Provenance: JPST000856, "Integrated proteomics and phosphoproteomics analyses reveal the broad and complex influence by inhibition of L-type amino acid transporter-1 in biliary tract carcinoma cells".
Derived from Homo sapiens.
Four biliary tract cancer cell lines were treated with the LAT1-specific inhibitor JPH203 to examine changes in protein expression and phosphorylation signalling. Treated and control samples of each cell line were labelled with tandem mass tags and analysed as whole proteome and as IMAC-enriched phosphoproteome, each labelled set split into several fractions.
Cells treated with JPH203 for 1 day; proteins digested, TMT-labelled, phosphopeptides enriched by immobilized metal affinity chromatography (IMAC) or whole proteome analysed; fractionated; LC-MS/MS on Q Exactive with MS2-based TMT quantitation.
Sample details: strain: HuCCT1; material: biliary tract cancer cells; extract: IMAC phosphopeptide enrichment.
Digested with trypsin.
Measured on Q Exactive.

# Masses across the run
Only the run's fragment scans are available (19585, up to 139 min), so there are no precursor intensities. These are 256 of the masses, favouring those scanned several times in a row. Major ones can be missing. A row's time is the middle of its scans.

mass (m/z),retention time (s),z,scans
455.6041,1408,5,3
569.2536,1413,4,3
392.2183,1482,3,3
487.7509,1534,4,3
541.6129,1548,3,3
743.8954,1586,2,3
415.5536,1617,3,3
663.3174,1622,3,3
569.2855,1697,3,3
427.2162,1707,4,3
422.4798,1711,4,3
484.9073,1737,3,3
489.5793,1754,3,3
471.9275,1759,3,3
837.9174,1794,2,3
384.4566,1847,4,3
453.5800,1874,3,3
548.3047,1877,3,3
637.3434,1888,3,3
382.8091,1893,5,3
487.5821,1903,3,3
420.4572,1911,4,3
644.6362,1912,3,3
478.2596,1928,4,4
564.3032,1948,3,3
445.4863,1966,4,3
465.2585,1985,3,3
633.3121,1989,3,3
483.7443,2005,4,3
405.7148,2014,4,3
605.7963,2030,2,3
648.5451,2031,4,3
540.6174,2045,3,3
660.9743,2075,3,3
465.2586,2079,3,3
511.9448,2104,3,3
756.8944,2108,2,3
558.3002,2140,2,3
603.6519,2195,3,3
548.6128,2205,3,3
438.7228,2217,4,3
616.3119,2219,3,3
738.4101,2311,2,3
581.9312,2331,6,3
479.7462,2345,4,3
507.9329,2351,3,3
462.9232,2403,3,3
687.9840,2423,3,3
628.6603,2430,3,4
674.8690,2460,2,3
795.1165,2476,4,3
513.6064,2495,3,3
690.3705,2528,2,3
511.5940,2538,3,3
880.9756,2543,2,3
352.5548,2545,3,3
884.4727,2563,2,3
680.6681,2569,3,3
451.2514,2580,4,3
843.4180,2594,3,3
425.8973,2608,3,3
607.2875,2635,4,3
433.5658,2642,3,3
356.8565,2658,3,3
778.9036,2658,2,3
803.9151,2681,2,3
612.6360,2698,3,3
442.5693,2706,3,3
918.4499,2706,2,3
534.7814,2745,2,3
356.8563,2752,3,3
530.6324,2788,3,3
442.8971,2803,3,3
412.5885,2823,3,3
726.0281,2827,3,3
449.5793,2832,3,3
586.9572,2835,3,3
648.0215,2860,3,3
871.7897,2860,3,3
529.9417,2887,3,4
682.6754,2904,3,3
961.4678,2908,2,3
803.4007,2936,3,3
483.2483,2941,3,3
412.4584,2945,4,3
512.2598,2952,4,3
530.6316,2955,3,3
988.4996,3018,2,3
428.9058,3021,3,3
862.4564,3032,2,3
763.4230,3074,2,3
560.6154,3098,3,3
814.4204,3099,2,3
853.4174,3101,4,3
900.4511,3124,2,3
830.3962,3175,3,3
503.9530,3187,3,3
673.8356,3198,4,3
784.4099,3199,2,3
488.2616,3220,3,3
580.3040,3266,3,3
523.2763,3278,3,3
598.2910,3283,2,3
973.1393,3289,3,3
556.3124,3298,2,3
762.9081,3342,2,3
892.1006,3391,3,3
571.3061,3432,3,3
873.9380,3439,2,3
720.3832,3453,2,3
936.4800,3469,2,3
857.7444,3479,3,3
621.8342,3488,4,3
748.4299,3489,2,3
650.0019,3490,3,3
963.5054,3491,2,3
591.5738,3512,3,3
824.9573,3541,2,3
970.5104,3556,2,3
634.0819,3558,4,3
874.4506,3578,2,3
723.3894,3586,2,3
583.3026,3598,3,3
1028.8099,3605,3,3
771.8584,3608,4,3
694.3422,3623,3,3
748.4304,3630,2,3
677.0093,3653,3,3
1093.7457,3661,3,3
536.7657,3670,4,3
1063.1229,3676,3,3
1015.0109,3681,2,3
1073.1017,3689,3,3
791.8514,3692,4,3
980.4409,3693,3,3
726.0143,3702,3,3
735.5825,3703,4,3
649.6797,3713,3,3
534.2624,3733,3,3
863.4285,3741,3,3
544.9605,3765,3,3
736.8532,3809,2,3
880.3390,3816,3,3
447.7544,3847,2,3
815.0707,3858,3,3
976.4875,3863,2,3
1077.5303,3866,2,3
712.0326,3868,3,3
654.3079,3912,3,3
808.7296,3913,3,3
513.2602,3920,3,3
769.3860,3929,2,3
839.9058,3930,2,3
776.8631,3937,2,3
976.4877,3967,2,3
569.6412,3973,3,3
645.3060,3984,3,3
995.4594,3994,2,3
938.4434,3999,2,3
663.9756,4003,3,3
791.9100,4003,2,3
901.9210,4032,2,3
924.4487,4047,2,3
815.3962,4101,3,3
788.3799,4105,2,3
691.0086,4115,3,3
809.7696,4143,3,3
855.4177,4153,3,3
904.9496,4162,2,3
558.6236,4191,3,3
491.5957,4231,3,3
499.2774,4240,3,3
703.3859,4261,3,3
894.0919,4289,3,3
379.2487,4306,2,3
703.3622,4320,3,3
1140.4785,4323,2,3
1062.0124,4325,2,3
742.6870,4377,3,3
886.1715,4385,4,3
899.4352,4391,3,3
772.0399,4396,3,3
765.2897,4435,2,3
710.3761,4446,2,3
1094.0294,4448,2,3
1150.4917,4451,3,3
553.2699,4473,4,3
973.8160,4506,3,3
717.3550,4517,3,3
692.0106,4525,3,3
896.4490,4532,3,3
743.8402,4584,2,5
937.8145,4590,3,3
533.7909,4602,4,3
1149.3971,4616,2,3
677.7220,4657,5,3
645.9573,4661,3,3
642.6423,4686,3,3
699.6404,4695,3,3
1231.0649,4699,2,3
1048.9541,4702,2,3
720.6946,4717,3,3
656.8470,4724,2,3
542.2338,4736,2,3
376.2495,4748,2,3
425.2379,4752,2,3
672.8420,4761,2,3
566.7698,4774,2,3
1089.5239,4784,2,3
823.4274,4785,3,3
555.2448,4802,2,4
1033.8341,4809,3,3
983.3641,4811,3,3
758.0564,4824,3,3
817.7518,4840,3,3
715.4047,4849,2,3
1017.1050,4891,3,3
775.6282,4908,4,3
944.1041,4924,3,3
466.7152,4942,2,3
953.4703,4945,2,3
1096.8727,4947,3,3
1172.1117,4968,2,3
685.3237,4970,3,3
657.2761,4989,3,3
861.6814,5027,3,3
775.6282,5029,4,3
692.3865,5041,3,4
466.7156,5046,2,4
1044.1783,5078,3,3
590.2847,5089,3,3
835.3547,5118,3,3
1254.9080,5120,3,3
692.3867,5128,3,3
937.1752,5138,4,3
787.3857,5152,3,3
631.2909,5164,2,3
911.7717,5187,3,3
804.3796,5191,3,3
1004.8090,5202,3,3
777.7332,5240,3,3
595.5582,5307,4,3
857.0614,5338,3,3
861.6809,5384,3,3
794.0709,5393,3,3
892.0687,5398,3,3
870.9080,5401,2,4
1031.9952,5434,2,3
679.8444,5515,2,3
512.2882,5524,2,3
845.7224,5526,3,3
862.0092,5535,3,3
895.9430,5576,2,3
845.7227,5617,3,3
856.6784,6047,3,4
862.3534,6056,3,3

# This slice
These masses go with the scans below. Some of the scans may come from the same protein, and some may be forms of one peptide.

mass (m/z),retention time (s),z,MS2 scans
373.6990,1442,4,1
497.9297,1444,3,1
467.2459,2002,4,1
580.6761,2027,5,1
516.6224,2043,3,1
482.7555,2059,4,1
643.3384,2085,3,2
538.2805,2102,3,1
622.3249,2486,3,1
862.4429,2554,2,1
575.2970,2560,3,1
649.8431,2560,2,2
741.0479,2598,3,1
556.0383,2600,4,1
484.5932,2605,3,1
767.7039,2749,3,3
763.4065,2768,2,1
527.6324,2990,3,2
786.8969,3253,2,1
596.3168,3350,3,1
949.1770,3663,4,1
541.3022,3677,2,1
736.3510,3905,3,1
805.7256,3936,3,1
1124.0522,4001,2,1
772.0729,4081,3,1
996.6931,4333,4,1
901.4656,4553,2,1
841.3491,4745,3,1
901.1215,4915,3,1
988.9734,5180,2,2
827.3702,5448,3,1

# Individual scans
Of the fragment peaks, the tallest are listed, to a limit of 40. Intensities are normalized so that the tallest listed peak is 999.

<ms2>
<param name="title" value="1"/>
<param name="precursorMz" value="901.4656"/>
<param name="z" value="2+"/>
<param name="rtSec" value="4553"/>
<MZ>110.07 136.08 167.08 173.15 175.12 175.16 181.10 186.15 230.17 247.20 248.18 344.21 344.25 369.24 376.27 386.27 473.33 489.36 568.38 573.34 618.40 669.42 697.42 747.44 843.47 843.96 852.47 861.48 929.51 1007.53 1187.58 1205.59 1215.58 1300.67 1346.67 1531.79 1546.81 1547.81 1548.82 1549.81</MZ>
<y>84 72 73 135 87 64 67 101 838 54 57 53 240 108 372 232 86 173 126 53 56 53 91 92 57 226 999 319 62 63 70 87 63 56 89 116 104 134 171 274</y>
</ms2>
Fragment ions: 376.27 y1 +K[TMT6plex], 489.36 y2 +L, 618.40 y3 +E, 747.44 y4 +E, 1007.53 y6 +ME, 386.27 b1 +[TMT6plex]-R, 1205.59 y8-H3PO4, 568.38 b3-H3PO4, 697.42 b4-H3PO4, 1215.58 b8-H3PO4, 852.47 parent-H3PO4++, 230.17 cleaved tag
Sequence: [TMT6plex]-RIS[Phospho]EMEEELK[TMT6plex] (0.99)

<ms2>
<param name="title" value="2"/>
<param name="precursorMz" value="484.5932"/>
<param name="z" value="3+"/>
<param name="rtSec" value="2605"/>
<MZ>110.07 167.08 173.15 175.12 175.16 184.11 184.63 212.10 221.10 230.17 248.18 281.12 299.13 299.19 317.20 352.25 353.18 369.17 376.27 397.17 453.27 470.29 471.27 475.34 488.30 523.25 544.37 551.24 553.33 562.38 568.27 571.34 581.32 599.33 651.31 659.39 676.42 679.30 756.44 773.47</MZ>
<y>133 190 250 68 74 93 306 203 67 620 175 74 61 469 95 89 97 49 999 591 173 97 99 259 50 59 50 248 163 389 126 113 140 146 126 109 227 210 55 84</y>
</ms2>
Fragment ions: 376.27 y1 +K[TMT6plex], 475.34 y2 +V, 562.38 y3 +S, 676.42 y4 +N, 773.47 y5 +P, 397.17 b1 +[TMT6plex]-S[Phospho], 551.24 b3 +PG, 679.30 b4 +Q, 544.37 y3-H2O, 659.39 y4-NH3, 756.44 y5-NH3, 453.27 b3-H3PO4, 581.32 b4-H3PO4, 369.17 a1, 523.25 a3, 651.31 a4, 184.11 int. PN-CO, 212.10 int. PN, 281.12 int. PNS-H2O, 299.13 int. PNS, 230.17 cleaved tag
Sequence: [TMT6plex]-S[Phospho]PGQPNSVK[TMT6plex] (0.99)

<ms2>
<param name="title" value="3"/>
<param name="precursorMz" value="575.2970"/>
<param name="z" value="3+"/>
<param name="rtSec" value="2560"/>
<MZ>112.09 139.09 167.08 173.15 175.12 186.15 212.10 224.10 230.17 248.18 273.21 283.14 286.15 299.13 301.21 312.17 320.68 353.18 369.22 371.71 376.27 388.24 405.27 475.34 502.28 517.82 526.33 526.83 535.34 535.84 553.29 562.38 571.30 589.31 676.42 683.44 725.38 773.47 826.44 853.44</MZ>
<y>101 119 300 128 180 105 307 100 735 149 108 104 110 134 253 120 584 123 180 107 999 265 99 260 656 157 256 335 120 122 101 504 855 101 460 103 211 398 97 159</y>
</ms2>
Compared with scan 2, this peptide measures about 272.11 Da heavier. Recurring here: that scan's y1, y2, y3, y4 and y5.
Fragment ions: 376.27 y1 +K[TMT6plex], 475.34 y2 +V, 562.38 y3 +S, 676.42 y4 +N, 773.47 y5 +P, 301.21 b1 +[TMT6plex]-A, 388.24 b2 +S, 502.28 b3 +N, 571.30 b4-H3PO4, 725.38 b6-H3PO4, 853.44 b7-H3PO4, 273.21 a1, 212.10 int. PN, 283.14 int. PGQ, 299.13 int. PNS, 230.17 cleaved tag
Sequence: [TMT6plex]-ASNS[Phospho]PGQPNSVK[TMT6plex] (0.99)

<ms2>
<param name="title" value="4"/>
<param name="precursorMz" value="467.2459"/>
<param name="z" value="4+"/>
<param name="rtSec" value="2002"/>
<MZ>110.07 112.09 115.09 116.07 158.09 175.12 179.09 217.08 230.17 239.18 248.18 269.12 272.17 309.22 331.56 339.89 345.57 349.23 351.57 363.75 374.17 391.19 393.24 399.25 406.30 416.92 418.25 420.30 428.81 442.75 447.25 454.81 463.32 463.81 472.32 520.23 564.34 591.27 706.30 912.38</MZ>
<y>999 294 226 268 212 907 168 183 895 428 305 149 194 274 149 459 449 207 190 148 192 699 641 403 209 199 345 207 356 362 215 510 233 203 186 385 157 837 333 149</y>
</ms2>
Fragment ions: 175.12 y1 +R, 391.19 y3 +SE, 520.23 y4 +E, 591.27 y5 +A, 706.30 y6 +D, 428.81 b3++ +[TMT6plex]-RK[TMT6plex]L, 158.09 y1-NH3, 374.17 y3-NH3, 912.38 y8-H3PO4, 363.75 b2-NH3++, 420.30 b3-NH3++, 463.32 b4-H3PO4++, 442.75 parent-H3PO4++++, 217.08 int. ES, 110.07 Imm-H, 112.09 Imm-R-NH3, 230.17 cleaved tag
Sequence: [TMT6plex]-RK[TMT6plex]LS[Phospho]HDAESER (0.99)

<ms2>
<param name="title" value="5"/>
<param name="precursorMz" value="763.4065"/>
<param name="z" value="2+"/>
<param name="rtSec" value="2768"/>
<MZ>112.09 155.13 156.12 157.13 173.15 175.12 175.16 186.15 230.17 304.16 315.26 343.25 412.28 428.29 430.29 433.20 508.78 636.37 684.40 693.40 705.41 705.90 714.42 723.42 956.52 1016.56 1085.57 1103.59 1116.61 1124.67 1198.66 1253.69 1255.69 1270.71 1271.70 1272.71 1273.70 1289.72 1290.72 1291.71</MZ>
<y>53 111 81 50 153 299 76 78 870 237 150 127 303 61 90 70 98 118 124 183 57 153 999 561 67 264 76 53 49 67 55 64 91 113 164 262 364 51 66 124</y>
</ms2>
Fragment ions: 175.12 y1 +R, 304.16 y2 +E, 433.20 y3 +E, 1016.56 y6 +PK[TMT6plex]E, 508.78 y6++, 343.25 b1 +[TMT6plex]-I, 1085.57 y7-H3PO4, 412.28 b2-H3PO4, 1124.67 b6-H3PO4, 315.26 a1, 714.42 parent-H3PO4++, 112.09 Imm-R-NH3, 230.17 cleaved tag
Sequence: [TMT6plex]-IS[Phospho]PK[TMT6plex]EEER (0.99)

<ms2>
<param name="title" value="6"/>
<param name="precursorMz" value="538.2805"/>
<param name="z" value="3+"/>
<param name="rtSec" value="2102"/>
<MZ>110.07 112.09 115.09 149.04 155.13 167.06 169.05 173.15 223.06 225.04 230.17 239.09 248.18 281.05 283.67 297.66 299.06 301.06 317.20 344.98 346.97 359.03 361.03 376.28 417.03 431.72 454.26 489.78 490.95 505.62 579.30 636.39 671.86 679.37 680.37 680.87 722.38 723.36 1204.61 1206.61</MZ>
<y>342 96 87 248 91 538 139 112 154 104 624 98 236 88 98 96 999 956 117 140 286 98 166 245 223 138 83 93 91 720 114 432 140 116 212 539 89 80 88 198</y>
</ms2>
Fragment ions: 376.28 y1 +K[TMT6plex], 636.39 y3 +PY, 489.78 y6++ +GER, 317.20 b1 +[TMT6plex]-S, 454.26 b2 +H, 297.66 b4-H3PO4++, 723.36 b5-H3PO4, 505.62 parent-H3PO4+++, 110.07 Imm-H, 112.09 Imm-R-NH3, 230.17 cleaved tag
Sequence: [TMT6plex]-SHT[Phospho]GERPYK[TMT6plex] (0.99)

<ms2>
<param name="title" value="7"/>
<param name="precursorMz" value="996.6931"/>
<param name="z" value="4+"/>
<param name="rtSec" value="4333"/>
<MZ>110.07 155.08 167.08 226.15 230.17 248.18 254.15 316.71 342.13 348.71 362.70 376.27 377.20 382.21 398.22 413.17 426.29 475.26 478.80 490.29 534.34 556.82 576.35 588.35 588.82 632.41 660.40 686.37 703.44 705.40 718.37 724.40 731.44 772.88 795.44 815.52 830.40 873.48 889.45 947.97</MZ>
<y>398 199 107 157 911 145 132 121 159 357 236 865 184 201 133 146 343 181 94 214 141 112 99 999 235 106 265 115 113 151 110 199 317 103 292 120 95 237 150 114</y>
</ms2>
Fragment ions: 376.27 y1 +K[TMT6plex], 588.35 y3 +PD, 889.45 y6 +GED, 377.20 b1 +[TMT6plex]-M[Oxidation], 490.29 b2 +L, 724.40 b4 +PH, 362.70 b4++, 795.44 b5 +A, 398.22 b5++, 475.26 b7++ +PG, 588.82 b9++ +VQ, 718.37 b11++ +MQ, 426.29 b2-CH4SO, 660.40 b4-CH4SO, 731.44 b5-CH4SO, 155.08 int. PG, 254.15 int. PGV, 342.13 int. PED, 382.21 int. PGVQ, 413.17 int. PEDA, 110.07 Imm-H, 230.17 cleaved tag
Sequence: [TMT6plex]-M[Oxidation]LPHAPGVQMQAIPEDAVHEDS[Phospho]GDEDGEDPDK[TMT6plex] (0.90)

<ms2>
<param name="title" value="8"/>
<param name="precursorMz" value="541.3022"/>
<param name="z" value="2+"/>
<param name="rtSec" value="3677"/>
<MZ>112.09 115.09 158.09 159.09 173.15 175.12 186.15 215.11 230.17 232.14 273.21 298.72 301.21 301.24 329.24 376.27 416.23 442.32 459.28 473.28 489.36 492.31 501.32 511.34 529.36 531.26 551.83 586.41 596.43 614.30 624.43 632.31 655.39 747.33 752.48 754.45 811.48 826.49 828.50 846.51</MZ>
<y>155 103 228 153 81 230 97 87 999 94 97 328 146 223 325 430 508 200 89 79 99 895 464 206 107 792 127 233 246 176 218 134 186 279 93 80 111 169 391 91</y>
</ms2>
Fragment ions: 175.12 y1 +R, 232.14 y2 +G, 473.28 y4 +LQ, 329.24 b1 +[TMT6plex]-V, 442.32 b2 +L, 158.09 y1-NH3, 215.11 y2-NH3, 655.39 y6-H3PO4, 511.34 b3-H3PO4, 624.43 b4-H3PO4, 752.48 b5-H3PO4, 301.24 a1, 492.31 parent-H3PO4++, 112.09 Imm-R-NH3, 230.17 cleaved tag
Sequence: [TMT6plex]-VLS[Phospho]LQGR (0.99)

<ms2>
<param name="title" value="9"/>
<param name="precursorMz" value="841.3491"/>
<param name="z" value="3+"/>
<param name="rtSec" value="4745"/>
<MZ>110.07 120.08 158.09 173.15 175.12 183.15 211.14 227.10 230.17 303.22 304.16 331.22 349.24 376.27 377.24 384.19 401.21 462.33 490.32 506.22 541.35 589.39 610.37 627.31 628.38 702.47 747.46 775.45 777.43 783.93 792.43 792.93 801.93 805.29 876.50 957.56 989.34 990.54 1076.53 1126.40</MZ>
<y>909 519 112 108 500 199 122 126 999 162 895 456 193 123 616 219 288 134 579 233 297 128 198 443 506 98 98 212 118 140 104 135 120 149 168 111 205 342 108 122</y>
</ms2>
Fragment ions: 175.12 y1 +R, 304.16 y2 +E, 506.22 y4 +SD, 331.22 b1 +[TMT6plex]-T, 541.35 b3 +PL, 628.38 b4 +S, 775.45 b5 +F, 876.50 b6 +T, 990.54 b7 +N, 158.09 y1-NH3, 805.29 y7-H3PO4, 610.37 b4-H2O, 303.22 a1, 747.46 a5, 183.15 int. PL-CO, 211.14 int. PL, 110.07 Imm-H, 120.08 Imm-F, 230.17 cleaved tag
Sequence: [TMT6plex]-TPLSFTNPLHS[Phospho]DDS[Phospho]DSDER (0.98)

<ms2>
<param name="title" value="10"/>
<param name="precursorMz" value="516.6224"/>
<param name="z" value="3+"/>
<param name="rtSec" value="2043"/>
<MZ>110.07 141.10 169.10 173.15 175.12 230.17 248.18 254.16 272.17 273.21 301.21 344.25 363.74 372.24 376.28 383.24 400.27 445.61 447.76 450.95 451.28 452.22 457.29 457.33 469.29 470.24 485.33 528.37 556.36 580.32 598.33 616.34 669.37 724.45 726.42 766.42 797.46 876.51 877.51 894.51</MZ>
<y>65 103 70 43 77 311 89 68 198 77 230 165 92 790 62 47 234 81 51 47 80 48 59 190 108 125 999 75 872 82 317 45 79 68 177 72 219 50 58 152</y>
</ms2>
Fragment ions: -
Sequence: not identified

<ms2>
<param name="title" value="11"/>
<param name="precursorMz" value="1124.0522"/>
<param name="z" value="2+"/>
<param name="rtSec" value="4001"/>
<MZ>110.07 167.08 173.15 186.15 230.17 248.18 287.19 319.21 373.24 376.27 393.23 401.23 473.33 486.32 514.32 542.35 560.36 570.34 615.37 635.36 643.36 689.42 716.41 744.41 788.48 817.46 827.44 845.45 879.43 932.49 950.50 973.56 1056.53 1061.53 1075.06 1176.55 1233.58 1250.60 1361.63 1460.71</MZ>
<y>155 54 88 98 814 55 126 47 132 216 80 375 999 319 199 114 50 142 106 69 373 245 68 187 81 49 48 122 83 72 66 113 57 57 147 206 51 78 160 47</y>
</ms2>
Fragment ions: 376.27 y1 +K[TMT6plex], 473.33 y2 +P, 287.19 b1 +[TMT6plex]-G, 401.23 b2 +N, 514.32 b3 +I, 643.36 b4 +E, 744.41 b5 +T, 845.45 b6 +T, 932.49 b7 +S, 1061.53 b8 +E, 1176.55 b9 +D, 1233.58 b10 +G, 1361.63 b11 +Q, 1460.71 b12 +V, 542.35 y3-H3PO4, 689.42 y4-H3PO4, 788.48 y5-H3PO4, 973.56 y7-H3PO4, 827.44 b6-H2O, 373.24 a2, 486.32 a3, 615.37 a4, 716.41 a5, 817.46 a6, 1075.06 parent-H3PO4++, 230.17 cleaved tag
Sequence: [TMT6plex]-GNIETTSEDGQVFS[Phospho]PK[TMT6plex] (0.99)

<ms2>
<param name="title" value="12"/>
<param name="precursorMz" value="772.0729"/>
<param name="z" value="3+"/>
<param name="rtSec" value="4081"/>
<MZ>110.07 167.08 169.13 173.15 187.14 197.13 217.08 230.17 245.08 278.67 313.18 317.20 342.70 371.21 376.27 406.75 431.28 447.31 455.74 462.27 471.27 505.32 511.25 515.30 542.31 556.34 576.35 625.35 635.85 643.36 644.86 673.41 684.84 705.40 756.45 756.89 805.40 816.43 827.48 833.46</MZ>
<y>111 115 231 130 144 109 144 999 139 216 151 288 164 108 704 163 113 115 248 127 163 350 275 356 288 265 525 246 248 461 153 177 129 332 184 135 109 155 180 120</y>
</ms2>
Fragment ions: 376.27 y1 +K[TMT6plex], 505.32 y2 +E, 576.35 y3 +A, 705.40 y4 +E, 833.46 y5 +Q, 684.84 b10++, 816.43 y5-NH3, 556.34 b3-H3PO4, 278.67 b3-H3PO4++, 342.70 b4-H3PO4++, 371.21 b5-H3PO4++, 471.27 b7-H3PO4++, 511.25 b7-H2O++, 635.85 b10-H3PO4++, 217.08 int. TD, 230.17 cleaved tag
Sequence: [TMT6plex]-RST[Phospho]QGVTLTDLQEAEK[TMT6plex] (0.60); [TMT6plex]-RS[Phospho]TQGVTLTDLQEAEK[TMT6plex] (0.35)

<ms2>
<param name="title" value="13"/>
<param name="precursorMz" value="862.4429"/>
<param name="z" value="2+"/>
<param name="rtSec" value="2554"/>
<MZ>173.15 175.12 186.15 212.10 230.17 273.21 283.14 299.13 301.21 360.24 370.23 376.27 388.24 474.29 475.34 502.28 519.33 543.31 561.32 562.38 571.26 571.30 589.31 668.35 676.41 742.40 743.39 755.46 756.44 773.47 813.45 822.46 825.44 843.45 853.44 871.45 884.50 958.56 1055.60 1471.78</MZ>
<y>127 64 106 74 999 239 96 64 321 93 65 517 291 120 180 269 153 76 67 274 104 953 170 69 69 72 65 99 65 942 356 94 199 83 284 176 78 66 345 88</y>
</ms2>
The same neutral mass as scan 3, in a different charge state and at about the same time. Shared peaks include scan 3's b1, b2, b3, y1, y2, y3, y4 and y5.
Fragment ions: 376.27 y1 +K[TMT6plex], 475.34 y2 +V, 562.38 y3 +S, 676.41 y4 +N, 773.47 y5 +P, 958.56 y7 +GQ, 1055.60 y8 +P, 301.21 b1 +[TMT6plex]-A, 388.24 b2 +S, 502.28 b3 +N, 755.46 y5-H2O, 756.44 y5-NH3, 884.50 y6-NH3, 370.23 b2-H2O, 571.30 b4-H3PO4, 668.35 b5-H3PO4, 273.21 a1, 360.24 a2, 474.29 a3, 813.45 parent-H3PO4++, 853.44 parent-H2O++, 212.10 int. PN, 283.14 int. PGQ, 299.13 int. PNS, 230.17 cleaved tag
Sequence: [TMT6plex]-ASNS[Phospho]PGQPNSVK[TMT6plex] (0.99)

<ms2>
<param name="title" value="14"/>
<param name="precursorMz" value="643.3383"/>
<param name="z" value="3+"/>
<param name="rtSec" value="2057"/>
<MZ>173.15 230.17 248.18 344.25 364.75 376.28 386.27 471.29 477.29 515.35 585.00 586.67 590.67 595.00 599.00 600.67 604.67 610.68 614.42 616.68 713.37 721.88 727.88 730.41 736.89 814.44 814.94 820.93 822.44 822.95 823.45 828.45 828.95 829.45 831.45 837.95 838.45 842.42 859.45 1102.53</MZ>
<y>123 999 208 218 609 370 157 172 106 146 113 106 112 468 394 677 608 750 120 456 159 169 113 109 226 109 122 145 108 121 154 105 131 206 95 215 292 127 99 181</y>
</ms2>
Fragment ions: 376.28 y1 +K[TMT6plex], 364.75 y4++ +PVR, 386.27 b1 +[TMT6plex]-R, 730.41 b4 +NTE, 859.45 b5 +E, 515.35 y2-NH3, 614.42 y3-NH3, 713.37 b4-NH3, 842.42 b5-NH3, 1102.53 b8-H3PO4, 727.88 b11-H3PO4++, 831.45 a5, 610.68 parent-H3PO4+++, 230.17 cleaved tag
Sequence: [TMT6plex]-RNTEESSS[Phospho]PVRK[TMT6plex] (0.65); [TMT6plex]-RNTEES[Phospho]SSPVRK[TMT6plex] (0.15); [TMT6plex]-RNTEESS[Phospho]SPVRK[TMT6plex] (0.10)

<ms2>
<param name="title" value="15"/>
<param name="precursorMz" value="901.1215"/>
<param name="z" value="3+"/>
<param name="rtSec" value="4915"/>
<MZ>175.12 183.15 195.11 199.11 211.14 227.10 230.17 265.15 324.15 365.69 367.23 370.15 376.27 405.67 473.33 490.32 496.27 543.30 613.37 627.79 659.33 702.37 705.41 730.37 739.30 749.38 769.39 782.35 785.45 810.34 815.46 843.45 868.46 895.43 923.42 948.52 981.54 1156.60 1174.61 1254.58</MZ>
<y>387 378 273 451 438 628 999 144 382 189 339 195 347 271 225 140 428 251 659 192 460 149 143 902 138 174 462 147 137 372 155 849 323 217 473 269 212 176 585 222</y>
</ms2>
Fragment ions: 175.12 y1 +R, 613.37 y5, 785.45 y7 +AT, 948.52 y8 +Y, 1174.61 y10 +PE, 749.38 y13++ +PPE, 367.23 b1 +[TMT6plex]-H, 496.27 b2 +E, 739.30 b3 +Y[Phospho], 370.15 b3++, 810.34 b4 +A, 405.67 b4++, 923.42 b5 +L, 1156.60 y10-H2O, 782.35 a4, 895.43 a5, 868.46 parent-H3PO4+++, 324.15 int. PPE, 230.17 cleaved tag
Sequence: [TMT6plex]-HEY[Phospho]ALPLAPPEPEYATPIVER (0.95)

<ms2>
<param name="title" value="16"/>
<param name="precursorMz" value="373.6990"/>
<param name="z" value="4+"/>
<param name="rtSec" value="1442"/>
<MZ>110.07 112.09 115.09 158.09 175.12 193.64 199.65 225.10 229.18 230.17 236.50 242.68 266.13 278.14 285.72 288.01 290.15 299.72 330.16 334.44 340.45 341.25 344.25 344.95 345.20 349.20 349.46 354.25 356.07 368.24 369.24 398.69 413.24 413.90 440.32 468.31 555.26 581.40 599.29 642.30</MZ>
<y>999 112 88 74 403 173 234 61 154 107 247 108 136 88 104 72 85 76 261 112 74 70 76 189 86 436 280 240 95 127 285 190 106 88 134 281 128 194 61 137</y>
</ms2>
Fragment ions: 175.12 y1 +R, 290.15 y2 +D, 193.64 b1++ +[TMT6plex]-R, 299.72 b3++ +VL, 368.24 b4++ +H, 158.09 y1-NH3, 330.16 y6-H3PO4++, 398.69 y7-H3PO4++, 468.31 b2-NH3, 581.40 b3-NH3, 349.20 parent-H3PO4++++, 225.10 int. HS, 110.07 Imm-H, 112.09 Imm-R-NH3, 230.17 cleaved tag, 349.46 parent-H3PO4++++ 13C
Sequence: [TMT6plex]-RVLHSGS[Phospho]RDR (0.70); [TMT6plex]-RVLHS[Phospho]GSRDR (0.25)

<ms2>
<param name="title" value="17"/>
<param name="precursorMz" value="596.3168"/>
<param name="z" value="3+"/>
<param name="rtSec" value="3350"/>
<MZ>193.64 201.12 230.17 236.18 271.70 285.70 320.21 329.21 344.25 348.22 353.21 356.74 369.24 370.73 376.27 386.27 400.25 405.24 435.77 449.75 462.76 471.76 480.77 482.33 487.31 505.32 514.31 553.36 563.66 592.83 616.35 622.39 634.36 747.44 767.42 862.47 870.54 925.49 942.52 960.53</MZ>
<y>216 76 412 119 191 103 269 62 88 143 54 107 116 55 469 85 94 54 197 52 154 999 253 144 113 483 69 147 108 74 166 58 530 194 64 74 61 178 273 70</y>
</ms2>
Fragment ions: 376.27 y1 +K[TMT6plex], 505.32 y2 +E, 634.36 y3 +E, 747.44 y4 +I, 862.47 y5 +D, 386.27 b1 +[TMT6plex]-R, 193.64 b1++, 285.70 b3++ +LA, 487.31 y2-H2O, 616.35 y3-H2O, 482.33 b2-NH3, 553.36 b3-NH3, 320.21 b4-H3PO4++, 370.73 b5-H3PO4++, 942.52 b7-H3PO4, 471.76 b7-H3PO4++, 592.83 b9-H3PO4++, 563.66 parent-H3PO4+++, 230.17 cleaved tag
Sequence: [TMT6plex]-RLAS[Phospho]TSDIEEK[TMT6plex] (0.80); [TMT6plex]-RLAST[Phospho]SDIEEK[TMT6plex] (0.15)

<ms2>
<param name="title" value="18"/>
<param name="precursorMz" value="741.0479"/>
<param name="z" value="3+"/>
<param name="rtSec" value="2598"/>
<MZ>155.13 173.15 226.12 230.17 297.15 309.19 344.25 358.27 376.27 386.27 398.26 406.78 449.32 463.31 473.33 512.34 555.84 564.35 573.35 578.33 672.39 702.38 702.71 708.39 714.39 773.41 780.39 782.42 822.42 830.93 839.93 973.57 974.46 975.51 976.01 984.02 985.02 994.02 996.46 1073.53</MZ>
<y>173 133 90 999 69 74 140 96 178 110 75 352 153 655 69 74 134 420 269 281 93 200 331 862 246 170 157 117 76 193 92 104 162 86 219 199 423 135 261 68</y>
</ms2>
Fragment ions: 376.27 y1 +K[TMT6plex], 463.31 y2 +S, 578.33 y3 +D, 780.39 y5 +SD, 996.46 y7 +SE, 386.27 b1 +[TMT6plex]-R, 406.78 b3-H3PO4++, 564.35 b6-H3PO4++, 672.39 b8-H3PO4++, 773.41 b10-H3PO4++, 830.93 b11-H3PO4++, 708.39 parent-H3PO4+++, 230.17 cleaved tag
Sequence: [TMT6plex]-RK[TMT6plex]S[Phospho]LSDSESDDSK[TMT6plex] (0.90); [TMT6plex]-RK[TMT6plex]SLS[Phospho]DSESDDSK[TMT6plex] (0.05)

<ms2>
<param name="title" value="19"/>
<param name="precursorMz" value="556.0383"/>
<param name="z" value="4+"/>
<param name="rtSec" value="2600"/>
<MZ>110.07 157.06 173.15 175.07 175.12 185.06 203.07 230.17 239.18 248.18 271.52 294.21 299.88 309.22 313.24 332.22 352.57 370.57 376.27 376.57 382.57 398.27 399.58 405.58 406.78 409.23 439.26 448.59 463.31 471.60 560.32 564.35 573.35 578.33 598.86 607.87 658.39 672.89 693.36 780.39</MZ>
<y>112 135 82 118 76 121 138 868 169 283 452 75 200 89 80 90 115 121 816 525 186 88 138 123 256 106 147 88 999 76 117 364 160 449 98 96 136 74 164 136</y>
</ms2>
The same neutral mass as scan 18, in a different charge state and at about the same time. The peaks in common include scan 18's y1, y2, y3 and y5.
Fragment ions: 376.27 y1 +K[TMT6plex], 463.31 y2 +S, 578.33 y3 +D, 693.36 y4 +D, 780.39 y5 +S, 409.23 b6+++, 560.32 y3-H2O, 406.78 b3-H3PO4++, 564.35 b6-H3PO4++, 607.87 b7-H3PO4++, 175.07 int. SD-CO, 185.06 int. SD-H2O, 203.07 int. SD, 230.17 cleaved tag
Sequence: [TMT6plex]-RK[TMT6plex]S[Phospho]LSDSESDDSK[TMT6plex] (0.80); [TMT6plex]-RK[TMT6plex]SLS[Phospho]DSESDDSK[TMT6plex] (0.10); [TMT6plex]-RK[TMT6plex]SLSDS[Phospho]ESDDSK[TMT6plex] (0.05)

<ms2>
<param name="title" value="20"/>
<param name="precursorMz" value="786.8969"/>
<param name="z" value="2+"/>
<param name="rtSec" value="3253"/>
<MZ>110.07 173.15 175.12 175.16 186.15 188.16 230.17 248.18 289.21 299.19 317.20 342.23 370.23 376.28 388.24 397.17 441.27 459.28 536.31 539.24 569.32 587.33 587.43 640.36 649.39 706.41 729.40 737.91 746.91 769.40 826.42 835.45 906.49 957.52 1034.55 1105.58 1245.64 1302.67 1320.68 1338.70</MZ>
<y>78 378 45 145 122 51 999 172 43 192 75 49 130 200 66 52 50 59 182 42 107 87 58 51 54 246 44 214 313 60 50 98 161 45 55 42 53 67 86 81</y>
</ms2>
Fragment ions: 376.28 y1 +K[TMT6plex], 536.31 y2 +C[Carbamidomethyl], 649.39 y3 +L, 706.41 y4 +G, 835.45 y5 +E, 906.49 y6 +A, 1034.55 y7 +Q, 1105.58 y8 +A, 397.17 b1 +[TMT6plex]-S[Phospho], 539.24 b3 +AA, 370.23 b2-H3PO4, 441.27 b3-H3PO4, 569.32 b4-H3PO4, 640.36 b5-H3PO4, 769.40 b6-H3PO4, 826.42 b7-H3PO4, 737.91 parent-H3PO4++, 230.17 cleaved tag
Sequence: [TMT6plex]-S[Phospho]AAQAEGLC[Carbamidomethyl]K[TMT6plex] (0.99)

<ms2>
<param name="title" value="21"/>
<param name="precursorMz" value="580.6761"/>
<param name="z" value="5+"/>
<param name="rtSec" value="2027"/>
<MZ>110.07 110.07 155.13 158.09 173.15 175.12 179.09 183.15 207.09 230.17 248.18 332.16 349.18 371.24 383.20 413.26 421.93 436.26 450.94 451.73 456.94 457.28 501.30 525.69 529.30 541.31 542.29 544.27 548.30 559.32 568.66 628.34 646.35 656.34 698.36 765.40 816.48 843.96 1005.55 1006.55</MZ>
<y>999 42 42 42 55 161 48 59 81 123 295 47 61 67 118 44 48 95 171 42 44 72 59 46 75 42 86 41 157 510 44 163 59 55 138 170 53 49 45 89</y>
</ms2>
Fragment ions: 175.12 y1 +R, 349.18 y3 +SS, 559.32 y5 +PI, 501.30 b2 +[TMT6plex]-RD, 371.24 b5+++ +K[TMT6plex]PR, 158.09 y1-NH3, 332.16 y3-NH3, 541.31 y5-H2O, 542.29 y5-NH3, 628.34 y6-H3PO4, 765.40 y7-H3PO4, 383.20 y7-H3PO4++, 451.73 y8-H3PO4++, 544.27 y10-H3PO4++, 110.07 Imm-H, 230.17 cleaved tag
Sequence: [TMT6plex]-RDK[TMT6plex]PRS[Phospho]TS[Phospho]PAGQHHS[Phospho]PISSR (0.45); [TMT6plex]-RDK[TMT6plex]PRST[Phospho]S[Phospho]PAGQHHS[Phospho]PISSR (0.35); [TMT6plex]-RDK[TMT6plex]PRS[Phospho]T[Phospho]SPAGQHHS[Phospho]PISSR (0.10)

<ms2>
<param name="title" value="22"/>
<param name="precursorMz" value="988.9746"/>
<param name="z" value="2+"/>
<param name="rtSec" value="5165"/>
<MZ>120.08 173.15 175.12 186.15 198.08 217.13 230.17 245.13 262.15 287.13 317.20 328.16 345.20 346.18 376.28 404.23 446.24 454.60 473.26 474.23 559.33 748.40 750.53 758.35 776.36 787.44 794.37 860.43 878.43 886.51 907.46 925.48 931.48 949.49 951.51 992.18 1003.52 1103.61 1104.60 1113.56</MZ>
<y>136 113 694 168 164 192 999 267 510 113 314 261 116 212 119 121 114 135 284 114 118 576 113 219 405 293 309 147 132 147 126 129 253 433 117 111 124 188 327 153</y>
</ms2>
Fragment ions: 175.12 y1 +R, 748.40 y6, 1103.61 y9 +ILE, 317.20 b1 +[TMT6plex]-S, 404.23 b2 +S, 287.13 y2-NH3, 473.26 b3-H3PO4, 776.36 b6-H3PO4, 328.16 int. PFT-H2O, 346.18 int. PFT, 120.08 Imm-F, 230.17 cleaved tag
Sequence: [TMT6plex]-SSS[Phospho]TSDILEPFTVER (0.50); [TMT6plex]-SSSTS[Phospho]DILEPFTVER (0.25); [TMT6plex]-SSST[Phospho]SDILEPFTVER (0.10)

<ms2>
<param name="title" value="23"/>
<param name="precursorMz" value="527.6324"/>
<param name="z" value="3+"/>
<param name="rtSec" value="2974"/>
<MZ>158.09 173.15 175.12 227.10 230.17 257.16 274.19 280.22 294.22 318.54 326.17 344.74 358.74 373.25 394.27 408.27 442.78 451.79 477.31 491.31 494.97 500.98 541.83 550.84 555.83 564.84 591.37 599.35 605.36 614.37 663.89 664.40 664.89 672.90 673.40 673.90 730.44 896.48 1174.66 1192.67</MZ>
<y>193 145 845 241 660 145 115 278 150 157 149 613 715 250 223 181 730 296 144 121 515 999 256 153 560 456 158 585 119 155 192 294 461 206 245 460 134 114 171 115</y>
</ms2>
Fragment ions: 175.12 y1 +R, 274.19 y2 +V, 373.25 y3 +V, 599.35 y5 +PE, 294.22 b1++ +[TMT6plex]-K[TMT6plex], 358.74 b2++ +E, 408.27 b3++ +V, 158.09 y1-NH3, 257.16 y2-NH3, 896.48 y8-H3PO4, 442.78 b4-H3PO4++, 491.31 b5-H3PO4++, 555.83 b6-H3PO4++, 605.36 b7-H3PO4++, 494.97 parent-H3PO4+++, 227.10 int. PE, 326.17 int. PEV, 230.17 cleaved tag
Sequence: [TMT6plex]-K[TMT6plex]EVS[Phospho]PEVVR (0.99)

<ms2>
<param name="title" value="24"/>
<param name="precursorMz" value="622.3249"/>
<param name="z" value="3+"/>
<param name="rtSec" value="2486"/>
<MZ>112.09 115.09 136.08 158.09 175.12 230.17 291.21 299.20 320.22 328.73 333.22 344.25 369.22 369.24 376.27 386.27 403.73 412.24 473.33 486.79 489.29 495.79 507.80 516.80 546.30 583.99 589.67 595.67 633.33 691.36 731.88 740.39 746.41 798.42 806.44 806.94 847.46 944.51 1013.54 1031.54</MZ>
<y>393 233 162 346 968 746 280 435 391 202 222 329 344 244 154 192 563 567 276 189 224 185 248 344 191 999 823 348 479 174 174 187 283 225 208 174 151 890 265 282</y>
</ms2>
Fragment ions: 175.12 y1 +R, 546.30 y5, 633.33 y6 +S, 746.41 y7 +L, 847.46 y8 +T, 944.51 y9 +P, 386.27 b1 +[TMT6plex]-R, 320.22 b3++ +PR, 158.09 y1-NH3, 1013.54 y10-H3PO4, 691.36 y13-H3PO4++, 369.22 b4-NH3++, 412.24 b5-H3PO4++, 740.39 b12-H3PO4++, 589.67 parent-H3PO4+++, 112.09 Imm-R-NH3, 230.17 cleaved tag
Sequence: [TMT6plex]-RPRDS[Phospho]PTLSNSGIR (0.99)

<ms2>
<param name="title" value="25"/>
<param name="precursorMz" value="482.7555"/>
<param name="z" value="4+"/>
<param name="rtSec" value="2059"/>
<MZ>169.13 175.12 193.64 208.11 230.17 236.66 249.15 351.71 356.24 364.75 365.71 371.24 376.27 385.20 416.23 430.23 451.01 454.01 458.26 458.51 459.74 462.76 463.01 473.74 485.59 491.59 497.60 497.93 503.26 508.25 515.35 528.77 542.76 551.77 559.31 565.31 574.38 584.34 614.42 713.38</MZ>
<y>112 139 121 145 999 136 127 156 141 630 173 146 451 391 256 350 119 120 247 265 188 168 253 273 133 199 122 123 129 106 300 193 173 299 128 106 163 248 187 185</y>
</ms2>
Fragment ions: 376.27 y1 +K[TMT6plex], 364.75 y4++ +PVR, 193.64 b1++ +[TMT6plex]-R, 365.71 b4++ +NTE, 430.23 b5++ +E, 473.74 b6++ +S, 515.35 y2-NH3, 614.42 y3-NH3, 356.24 y4-NH3++, 584.34 b3-NH3, 713.38 b4-NH3, 508.25 b7-H3PO4++, 551.77 b8-H3PO4++, 458.26 parent-H3PO4++++, 230.17 cleaved tag, 458.51 parent-H3PO4++++ 13C
Sequence: [TMT6plex]-RNTEESS[Phospho]SPVRK[TMT6plex] (0.55); [TMT6plex]-RNTEESSS[Phospho]PVRK[TMT6plex] (0.30); [TMT6plex]-RNTEES[Phospho]SSPVRK[TMT6plex] (0.15)

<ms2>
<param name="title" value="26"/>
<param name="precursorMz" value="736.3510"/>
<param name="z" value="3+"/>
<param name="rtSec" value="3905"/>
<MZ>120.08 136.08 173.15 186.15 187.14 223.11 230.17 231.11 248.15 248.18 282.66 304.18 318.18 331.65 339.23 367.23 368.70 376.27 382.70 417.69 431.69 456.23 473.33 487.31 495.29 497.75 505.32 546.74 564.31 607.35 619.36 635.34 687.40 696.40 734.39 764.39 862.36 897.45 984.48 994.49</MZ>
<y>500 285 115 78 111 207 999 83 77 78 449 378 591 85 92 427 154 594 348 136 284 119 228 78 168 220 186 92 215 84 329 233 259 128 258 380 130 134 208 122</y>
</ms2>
Fragment ions: 376.27 y1 +K[TMT6plex], 505.32 y2 +E, 619.36 y3 +N, 734.39 y4 +D, 897.45 y5 +Y, 984.48 y6 +S, 367.23 b1 +[TMT6plex]-H, 495.29 b2 +Q, 248.15 b2++, 331.65 b3++ +S[Phospho], 862.36 b5 +AE, 431.69 b5++, 487.31 y2-H2O, 564.31 b3-H3PO4, 282.66 b3-H3PO4++, 635.34 b4-H3PO4, 318.18 b4-H3PO4++, 764.39 b5-H3PO4, 382.70 b5-H3PO4++, 456.23 b6-H3PO4++, 546.74 b7-H2O++, 339.23 a1, 120.08 Imm-F, 136.08 Imm-Y, 230.17 cleaved tag
Sequence: [TMT6plex]-HQS[Phospho]AEFTISYDNEK[TMT6plex] (0.99)

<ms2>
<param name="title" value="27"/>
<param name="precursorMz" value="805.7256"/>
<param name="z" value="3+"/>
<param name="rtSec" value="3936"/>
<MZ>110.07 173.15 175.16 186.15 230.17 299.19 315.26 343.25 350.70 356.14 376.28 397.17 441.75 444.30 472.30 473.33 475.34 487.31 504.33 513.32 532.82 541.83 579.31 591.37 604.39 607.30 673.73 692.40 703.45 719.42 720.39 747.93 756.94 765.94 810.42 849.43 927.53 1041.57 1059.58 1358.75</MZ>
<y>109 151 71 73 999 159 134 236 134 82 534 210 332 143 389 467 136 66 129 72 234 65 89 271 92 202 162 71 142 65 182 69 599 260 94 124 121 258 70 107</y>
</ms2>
Fragment ions: 376.28 y1 +K[TMT6plex], 504.33 y2 +Q, 591.37 y3 +S, 719.42 y4 +Q, 397.17 b1 +[TMT6plex]-S[Phospho], 607.30 b3 +PL, 720.39 b4 +I, 849.43 b5 +E, 487.31 y2-NH3, 579.31 a3, 692.40 a4, 230.17 cleaved tag
Sequence: [TMT6plex]-S[Phospho]PLIESTANMDNNQSQK[TMT6plex] (0.99)

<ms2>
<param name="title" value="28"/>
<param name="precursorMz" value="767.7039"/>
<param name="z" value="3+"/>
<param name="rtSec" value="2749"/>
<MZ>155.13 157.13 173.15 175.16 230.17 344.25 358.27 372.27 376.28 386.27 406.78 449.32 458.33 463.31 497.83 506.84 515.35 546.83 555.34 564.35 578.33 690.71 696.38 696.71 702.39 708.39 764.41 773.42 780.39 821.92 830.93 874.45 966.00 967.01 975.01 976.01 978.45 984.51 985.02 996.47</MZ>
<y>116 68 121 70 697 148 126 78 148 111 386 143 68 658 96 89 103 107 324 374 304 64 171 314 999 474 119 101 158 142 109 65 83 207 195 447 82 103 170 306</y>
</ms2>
Against scan 18, this peptide measures about 79.97 Da heavier. Shared peaks include that scan's b1, y1, y2, y3 and y5.
Fragment ions: 376.28 y1 +K[TMT6plex], 463.31 y2 +S, 578.33 y3 +D, 780.39 y5 +SD, 386.27 b1 +[TMT6plex]-R, 372.27 b2++ +K[TMT6plex], 978.45 y7-H3PO4, 406.78 b3-H3PO4++, 506.84 b5-H3PO4++, 564.35 b6-H3PO4++, 230.17 cleaved tag
Sequence: [TMT6plex]-RK[TMT6plex]S[Phospho]LSDS[Phospho]ESDDSK[TMT6plex] (0.85); [TMT6plex]-RK[TMT6plex]SLS[Phospho]DS[Phospho]ESDDSK[TMT6plex] (0.05); [TMT6plex]-RK[TMT6plex]S[Phospho]LSDSES[Phospho]DDSK[TMT6plex] (0.05)

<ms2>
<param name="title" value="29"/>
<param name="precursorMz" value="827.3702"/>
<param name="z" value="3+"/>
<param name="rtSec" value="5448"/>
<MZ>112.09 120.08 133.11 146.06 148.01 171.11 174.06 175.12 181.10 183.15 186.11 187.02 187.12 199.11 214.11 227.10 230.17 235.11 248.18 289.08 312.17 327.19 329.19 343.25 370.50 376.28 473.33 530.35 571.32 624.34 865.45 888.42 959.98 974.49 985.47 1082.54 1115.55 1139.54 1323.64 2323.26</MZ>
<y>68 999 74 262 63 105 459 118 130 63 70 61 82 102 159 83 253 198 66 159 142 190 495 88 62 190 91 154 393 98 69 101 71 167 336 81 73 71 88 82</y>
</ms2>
Fragment ions: 175.12 y1 +R, 329.19 y3 +GP, 571.32 y5 +LE, 888.42 y8 +AMD, 985.47 y9 +P, 1139.54 y11 +GP, 1323.64 y13 +PS, 174.06 b1 +[Acetyl]-M, 289.08 b2 +D, 312.17 y3-NH3, 146.06 a1, 171.11 int. PT-CO, 181.10 int. PT-H2O, 199.11 int. PT, 112.09 Imm-R-NH3, 120.08 Imm-F
Sequence: [Acetyl]-MDFPTISRS[Phospho]PSGPPAMDLEGPR (0.55); [Acetyl]-MDFPT[Phospho]ISRSPSGPPAMDLEGPR (0.15); [Acetyl]-MDFPTIS[Phospho]RSPSGPPAMDLEGPR (0.15)

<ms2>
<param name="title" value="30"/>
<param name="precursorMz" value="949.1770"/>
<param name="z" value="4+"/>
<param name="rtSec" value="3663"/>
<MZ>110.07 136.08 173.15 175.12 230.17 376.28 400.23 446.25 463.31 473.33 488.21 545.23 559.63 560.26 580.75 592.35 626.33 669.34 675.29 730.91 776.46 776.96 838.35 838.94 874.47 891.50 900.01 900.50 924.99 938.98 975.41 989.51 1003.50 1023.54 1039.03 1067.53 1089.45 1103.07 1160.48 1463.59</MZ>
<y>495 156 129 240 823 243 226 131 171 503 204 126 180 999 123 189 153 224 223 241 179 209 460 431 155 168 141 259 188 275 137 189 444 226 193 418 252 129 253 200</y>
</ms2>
Fragment ions: 175.12 y1 +R, 400.23 y3 +PQ, 560.26 y4 +C[Carbamidomethyl], 675.29 y5 +D, 838.35 y6 +Y, 975.41 y7 +H, 488.21 y7++, 1089.45 y9 +GG, 545.23 y9++, 1160.48 y10 +A, 580.75 y10++, 1463.59 y13 +STD, 730.91 b9-H3PO4++, 838.94 b11-H3PO4++, 874.47 b12-H3PO4++, 938.98 b13-H3PO4++, 1003.50 b14-H3PO4++, 1039.03 b15-H3PO4++, 1067.53 b16-H3PO4++, 110.07 Imm-H, 136.08 Imm-Y, 230.17 cleaved tag
Sequence: [TMT6plex]-K[TMT6plex]GS[Phospho]TFRPMDTDAEEAGVSTDAGGHYDC[Carbamidomethyl]PQR (0.60); [TMT6plex]-K[TMT6plex]GST[Phospho]FRPMDTDAEEAGVSTDAGGHYDC[Carbamidomethyl]PQR (0.35)

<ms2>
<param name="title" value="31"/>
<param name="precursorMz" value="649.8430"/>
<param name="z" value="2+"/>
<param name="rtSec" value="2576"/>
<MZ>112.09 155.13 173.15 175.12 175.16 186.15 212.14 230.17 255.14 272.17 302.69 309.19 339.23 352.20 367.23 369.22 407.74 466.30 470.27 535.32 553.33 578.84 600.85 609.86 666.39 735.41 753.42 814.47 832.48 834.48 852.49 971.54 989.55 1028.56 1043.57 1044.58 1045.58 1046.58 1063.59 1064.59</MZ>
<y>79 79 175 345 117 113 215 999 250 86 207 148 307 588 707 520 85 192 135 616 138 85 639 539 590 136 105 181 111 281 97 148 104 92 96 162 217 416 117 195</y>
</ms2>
Fragment ions: 175.12 y1 +R, 272.17 y2 +P, 369.22 y3 +P, 470.27 y4 +T, 666.39 y6 +PV, 367.23 b1 +[TMT6plex]-H, 466.30 b2 +V, 255.14 y2-NH3, 352.20 y3-NH3, 735.41 y7-H3PO4, 834.48 y8-H3PO4, 535.32 b3-H3PO4, 832.48 b6-H3PO4, 339.23 a1, 600.85 parent-H3PO4++, 112.09 Imm-R-NH3, 230.17 cleaved tag
Sequence: [TMT6plex]-HVS[Phospho]PVTPPR (0.99)

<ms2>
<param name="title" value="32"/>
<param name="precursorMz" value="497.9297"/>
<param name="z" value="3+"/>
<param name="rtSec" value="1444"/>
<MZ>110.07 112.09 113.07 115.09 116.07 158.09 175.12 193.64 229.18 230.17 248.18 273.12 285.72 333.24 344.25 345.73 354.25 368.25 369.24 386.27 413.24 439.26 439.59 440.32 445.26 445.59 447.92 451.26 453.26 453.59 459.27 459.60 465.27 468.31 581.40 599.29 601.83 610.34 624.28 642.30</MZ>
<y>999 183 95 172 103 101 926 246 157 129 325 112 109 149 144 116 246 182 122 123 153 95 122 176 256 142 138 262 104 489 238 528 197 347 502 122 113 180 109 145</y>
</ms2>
Fragment ions: 175.12 y1 +R, 386.27 b1 +[TMT6plex]-R, 193.64 b1++, 368.25 b4++ +VLH, 158.09 y1-NH3, 273.12 y2-NH3, 468.31 b2-NH3, 581.40 b3-NH3, 610.34 b9-H3PO4++, 465.27 parent-H3PO4+++, 110.07 Imm-H, 112.09 Imm-R-NH3, 230.17 cleaved tag
Sequence: [TMT6plex]-RVLHS[Phospho]GSRDR (0.45); [TMT6plex]-RVLHSGS[Phospho]RDR (0.45)

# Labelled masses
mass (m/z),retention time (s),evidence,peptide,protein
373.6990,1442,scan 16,[TMT6plex]-RVLHSGS[Phospho]RDR (site uncertain),ZC3H13
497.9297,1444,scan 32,[TMT6plex]-RVLHS[Phospho]GSRDR (site uncertain),ZC3H13
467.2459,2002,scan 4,[TMT6plex]-RK[TMT6plex]LS[Phospho]HDAESER,RREB1
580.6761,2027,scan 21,[TMT6plex]-RDK[TMT6plex]PRS[Phospho]TS[Phospho]PAGQHHS[Phospho]PISSR (site uncertain),ZC3H13
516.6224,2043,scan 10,unassigned,-
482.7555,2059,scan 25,[TMT6plex]-RNTEESS[Phospho]SPVRK[TMT6plex] (site uncertain),ZC3H13
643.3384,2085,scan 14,[TMT6plex]-RNTEESSS[Phospho]PVRK[TMT6plex] (site uncertain),ZC3H13
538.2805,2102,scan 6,[TMT6plex]-SHT[Phospho]GERPYK[TMT6plex],RREB1 (or a close relative)
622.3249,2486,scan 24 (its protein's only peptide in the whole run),[TMT6plex]-RPRDS[Phospho]PTLSNSGIR,ATP13A1 (rests on one peptide)
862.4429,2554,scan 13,[TMT6plex]-ASNS[Phospho]PGQPNSVK[TMT6plex],RBM25
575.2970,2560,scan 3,[TMT6plex]-ASNS[Phospho]PGQPNSVK[TMT6plex],RBM25
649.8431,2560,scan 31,[TMT6plex]-HVS[Phospho]PVTPPR,ADAM9
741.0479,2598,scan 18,[TMT6plex]-RK[TMT6plex]S[Phospho]LSDSESDDSK[TMT6plex] (site uncertain),CBX3
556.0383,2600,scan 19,[TMT6plex]-RK[TMT6plex]S[Phospho]LSDSESDDSK[TMT6plex] (site uncertain),CBX3
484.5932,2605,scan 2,[TMT6plex]-S[Phospho]PGQPNSVK[TMT6plex],RBM25
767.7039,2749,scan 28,[TMT6plex]-RK[TMT6plex]S[Phospho]LSDS[Phospho]ESDDSK[TMT6plex] (site uncertain),CBX3
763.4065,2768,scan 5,[TMT6plex]-IS[Phospho]PK[TMT6plex]EEER,PPP1R12A
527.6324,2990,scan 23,[TMT6plex]-K[TMT6plex]EVS[Phospho]PEVVR,ZC3H13
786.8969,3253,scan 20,[TMT6plex]-S[Phospho]AAQAEGLC[Carbamidomethyl]K[TMT6plex],ALG3
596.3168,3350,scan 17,[TMT6plex]-RLAS[Phospho]TSDIEEK[TMT6plex] (site uncertain),PPP1R12A
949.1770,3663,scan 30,[TMT6plex]-K[TMT6plex]GS[Phospho]TFRPMDTDAEEAGVSTDAGGHYDC[Carbamidomethyl]PQR (site uncertain),DCBLD1
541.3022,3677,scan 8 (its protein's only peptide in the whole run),[TMT6plex]-VLS[Phospho]LQGR,MINDY1 (rests on one peptide)
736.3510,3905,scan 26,[TMT6plex]-HQS[Phospho]AEFTISYDNEK[TMT6plex],DCBLD1
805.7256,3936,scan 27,[TMT6plex]-S[Phospho]PLIESTANMDNNQSQK[TMT6plex],PPP1R12A
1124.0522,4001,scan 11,[TMT6plex]-GNIETTSEDGQVFS[Phospho]PK[TMT6plex],ZC3H13
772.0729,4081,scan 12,[TMT6plex]-RST[Phospho]QGVTLTDLQEAEK[TMT6plex] (site uncertain),PPP1R12A
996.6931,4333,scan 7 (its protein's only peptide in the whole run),[TMT6plex]-M[Oxidation]LPHAPGVQMQAIPEDAVHEDS[Phospho]GDEDGEDPDK[TMT6plex],HDAC2 (rests on one peptide)
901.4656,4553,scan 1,[TMT6plex]-RIS[Phospho]EMEEELK[TMT6plex],PPP1R12A
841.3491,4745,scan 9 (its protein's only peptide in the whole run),[TMT6plex]-TPLSFTNPLHS[Phospho]DDS[Phospho]DSDER,PTPN12 (rests on one peptide)
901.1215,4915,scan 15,[TMT6plex]-HEY[Phospho]ALPLAPPEPEYATPIVER,DCBLD1
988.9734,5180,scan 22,[TMT6plex]-SSS[Phospho]TSDILEPFTVER (site uncertain),RALGAPA1
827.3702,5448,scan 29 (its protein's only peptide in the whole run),[Acetyl]-MDFPTISRS[Phospho]PSGPPAMDLEGPR (site uncertain),APBA3 (rests on one peptide)

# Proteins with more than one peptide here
- Scans 1, 5, 12, 17 and 27: 5 peptides of Protein phosphatase 1 regulatory subunit 12A (PPP1R12A, O14974). These scans cover residues 299-315, 421-428, 504-514, 694-709 and 993-1002 of its 1030 residues.
- Scans 2, 3 and 13: 2 peptides of RNA-binding protein 25 (RBM25, P49756). These scans cover residues 674-685 of its 843 residues.
- Scans 4 and 6: 2 peptides of Ras-responsive element-binding protein 1 (RREB1, Q92766). These scans cover residues 172-182 and 1533-1541 of its 1687 residues. 1 of the peptides could also come from a close relative.
- Scans 11, 14, 16, 21, 23, 25 and 32: 5 peptides of Zinc finger CCCH domain-containing protein 13 (ZC3H13, Q5T200). These scans cover residues 103-114, 195-203, 311-330, 980-995 and 1226-1235 of its 1668 residues.
- Scans 15, 26 and 30: 3 peptides of Discoidin, CUB and LCCL domain-containing protein 1 (DCBLD1, Q8N8Z6). These scans cover residues 511-524, 554-583 and 587-607 of its 715 residues.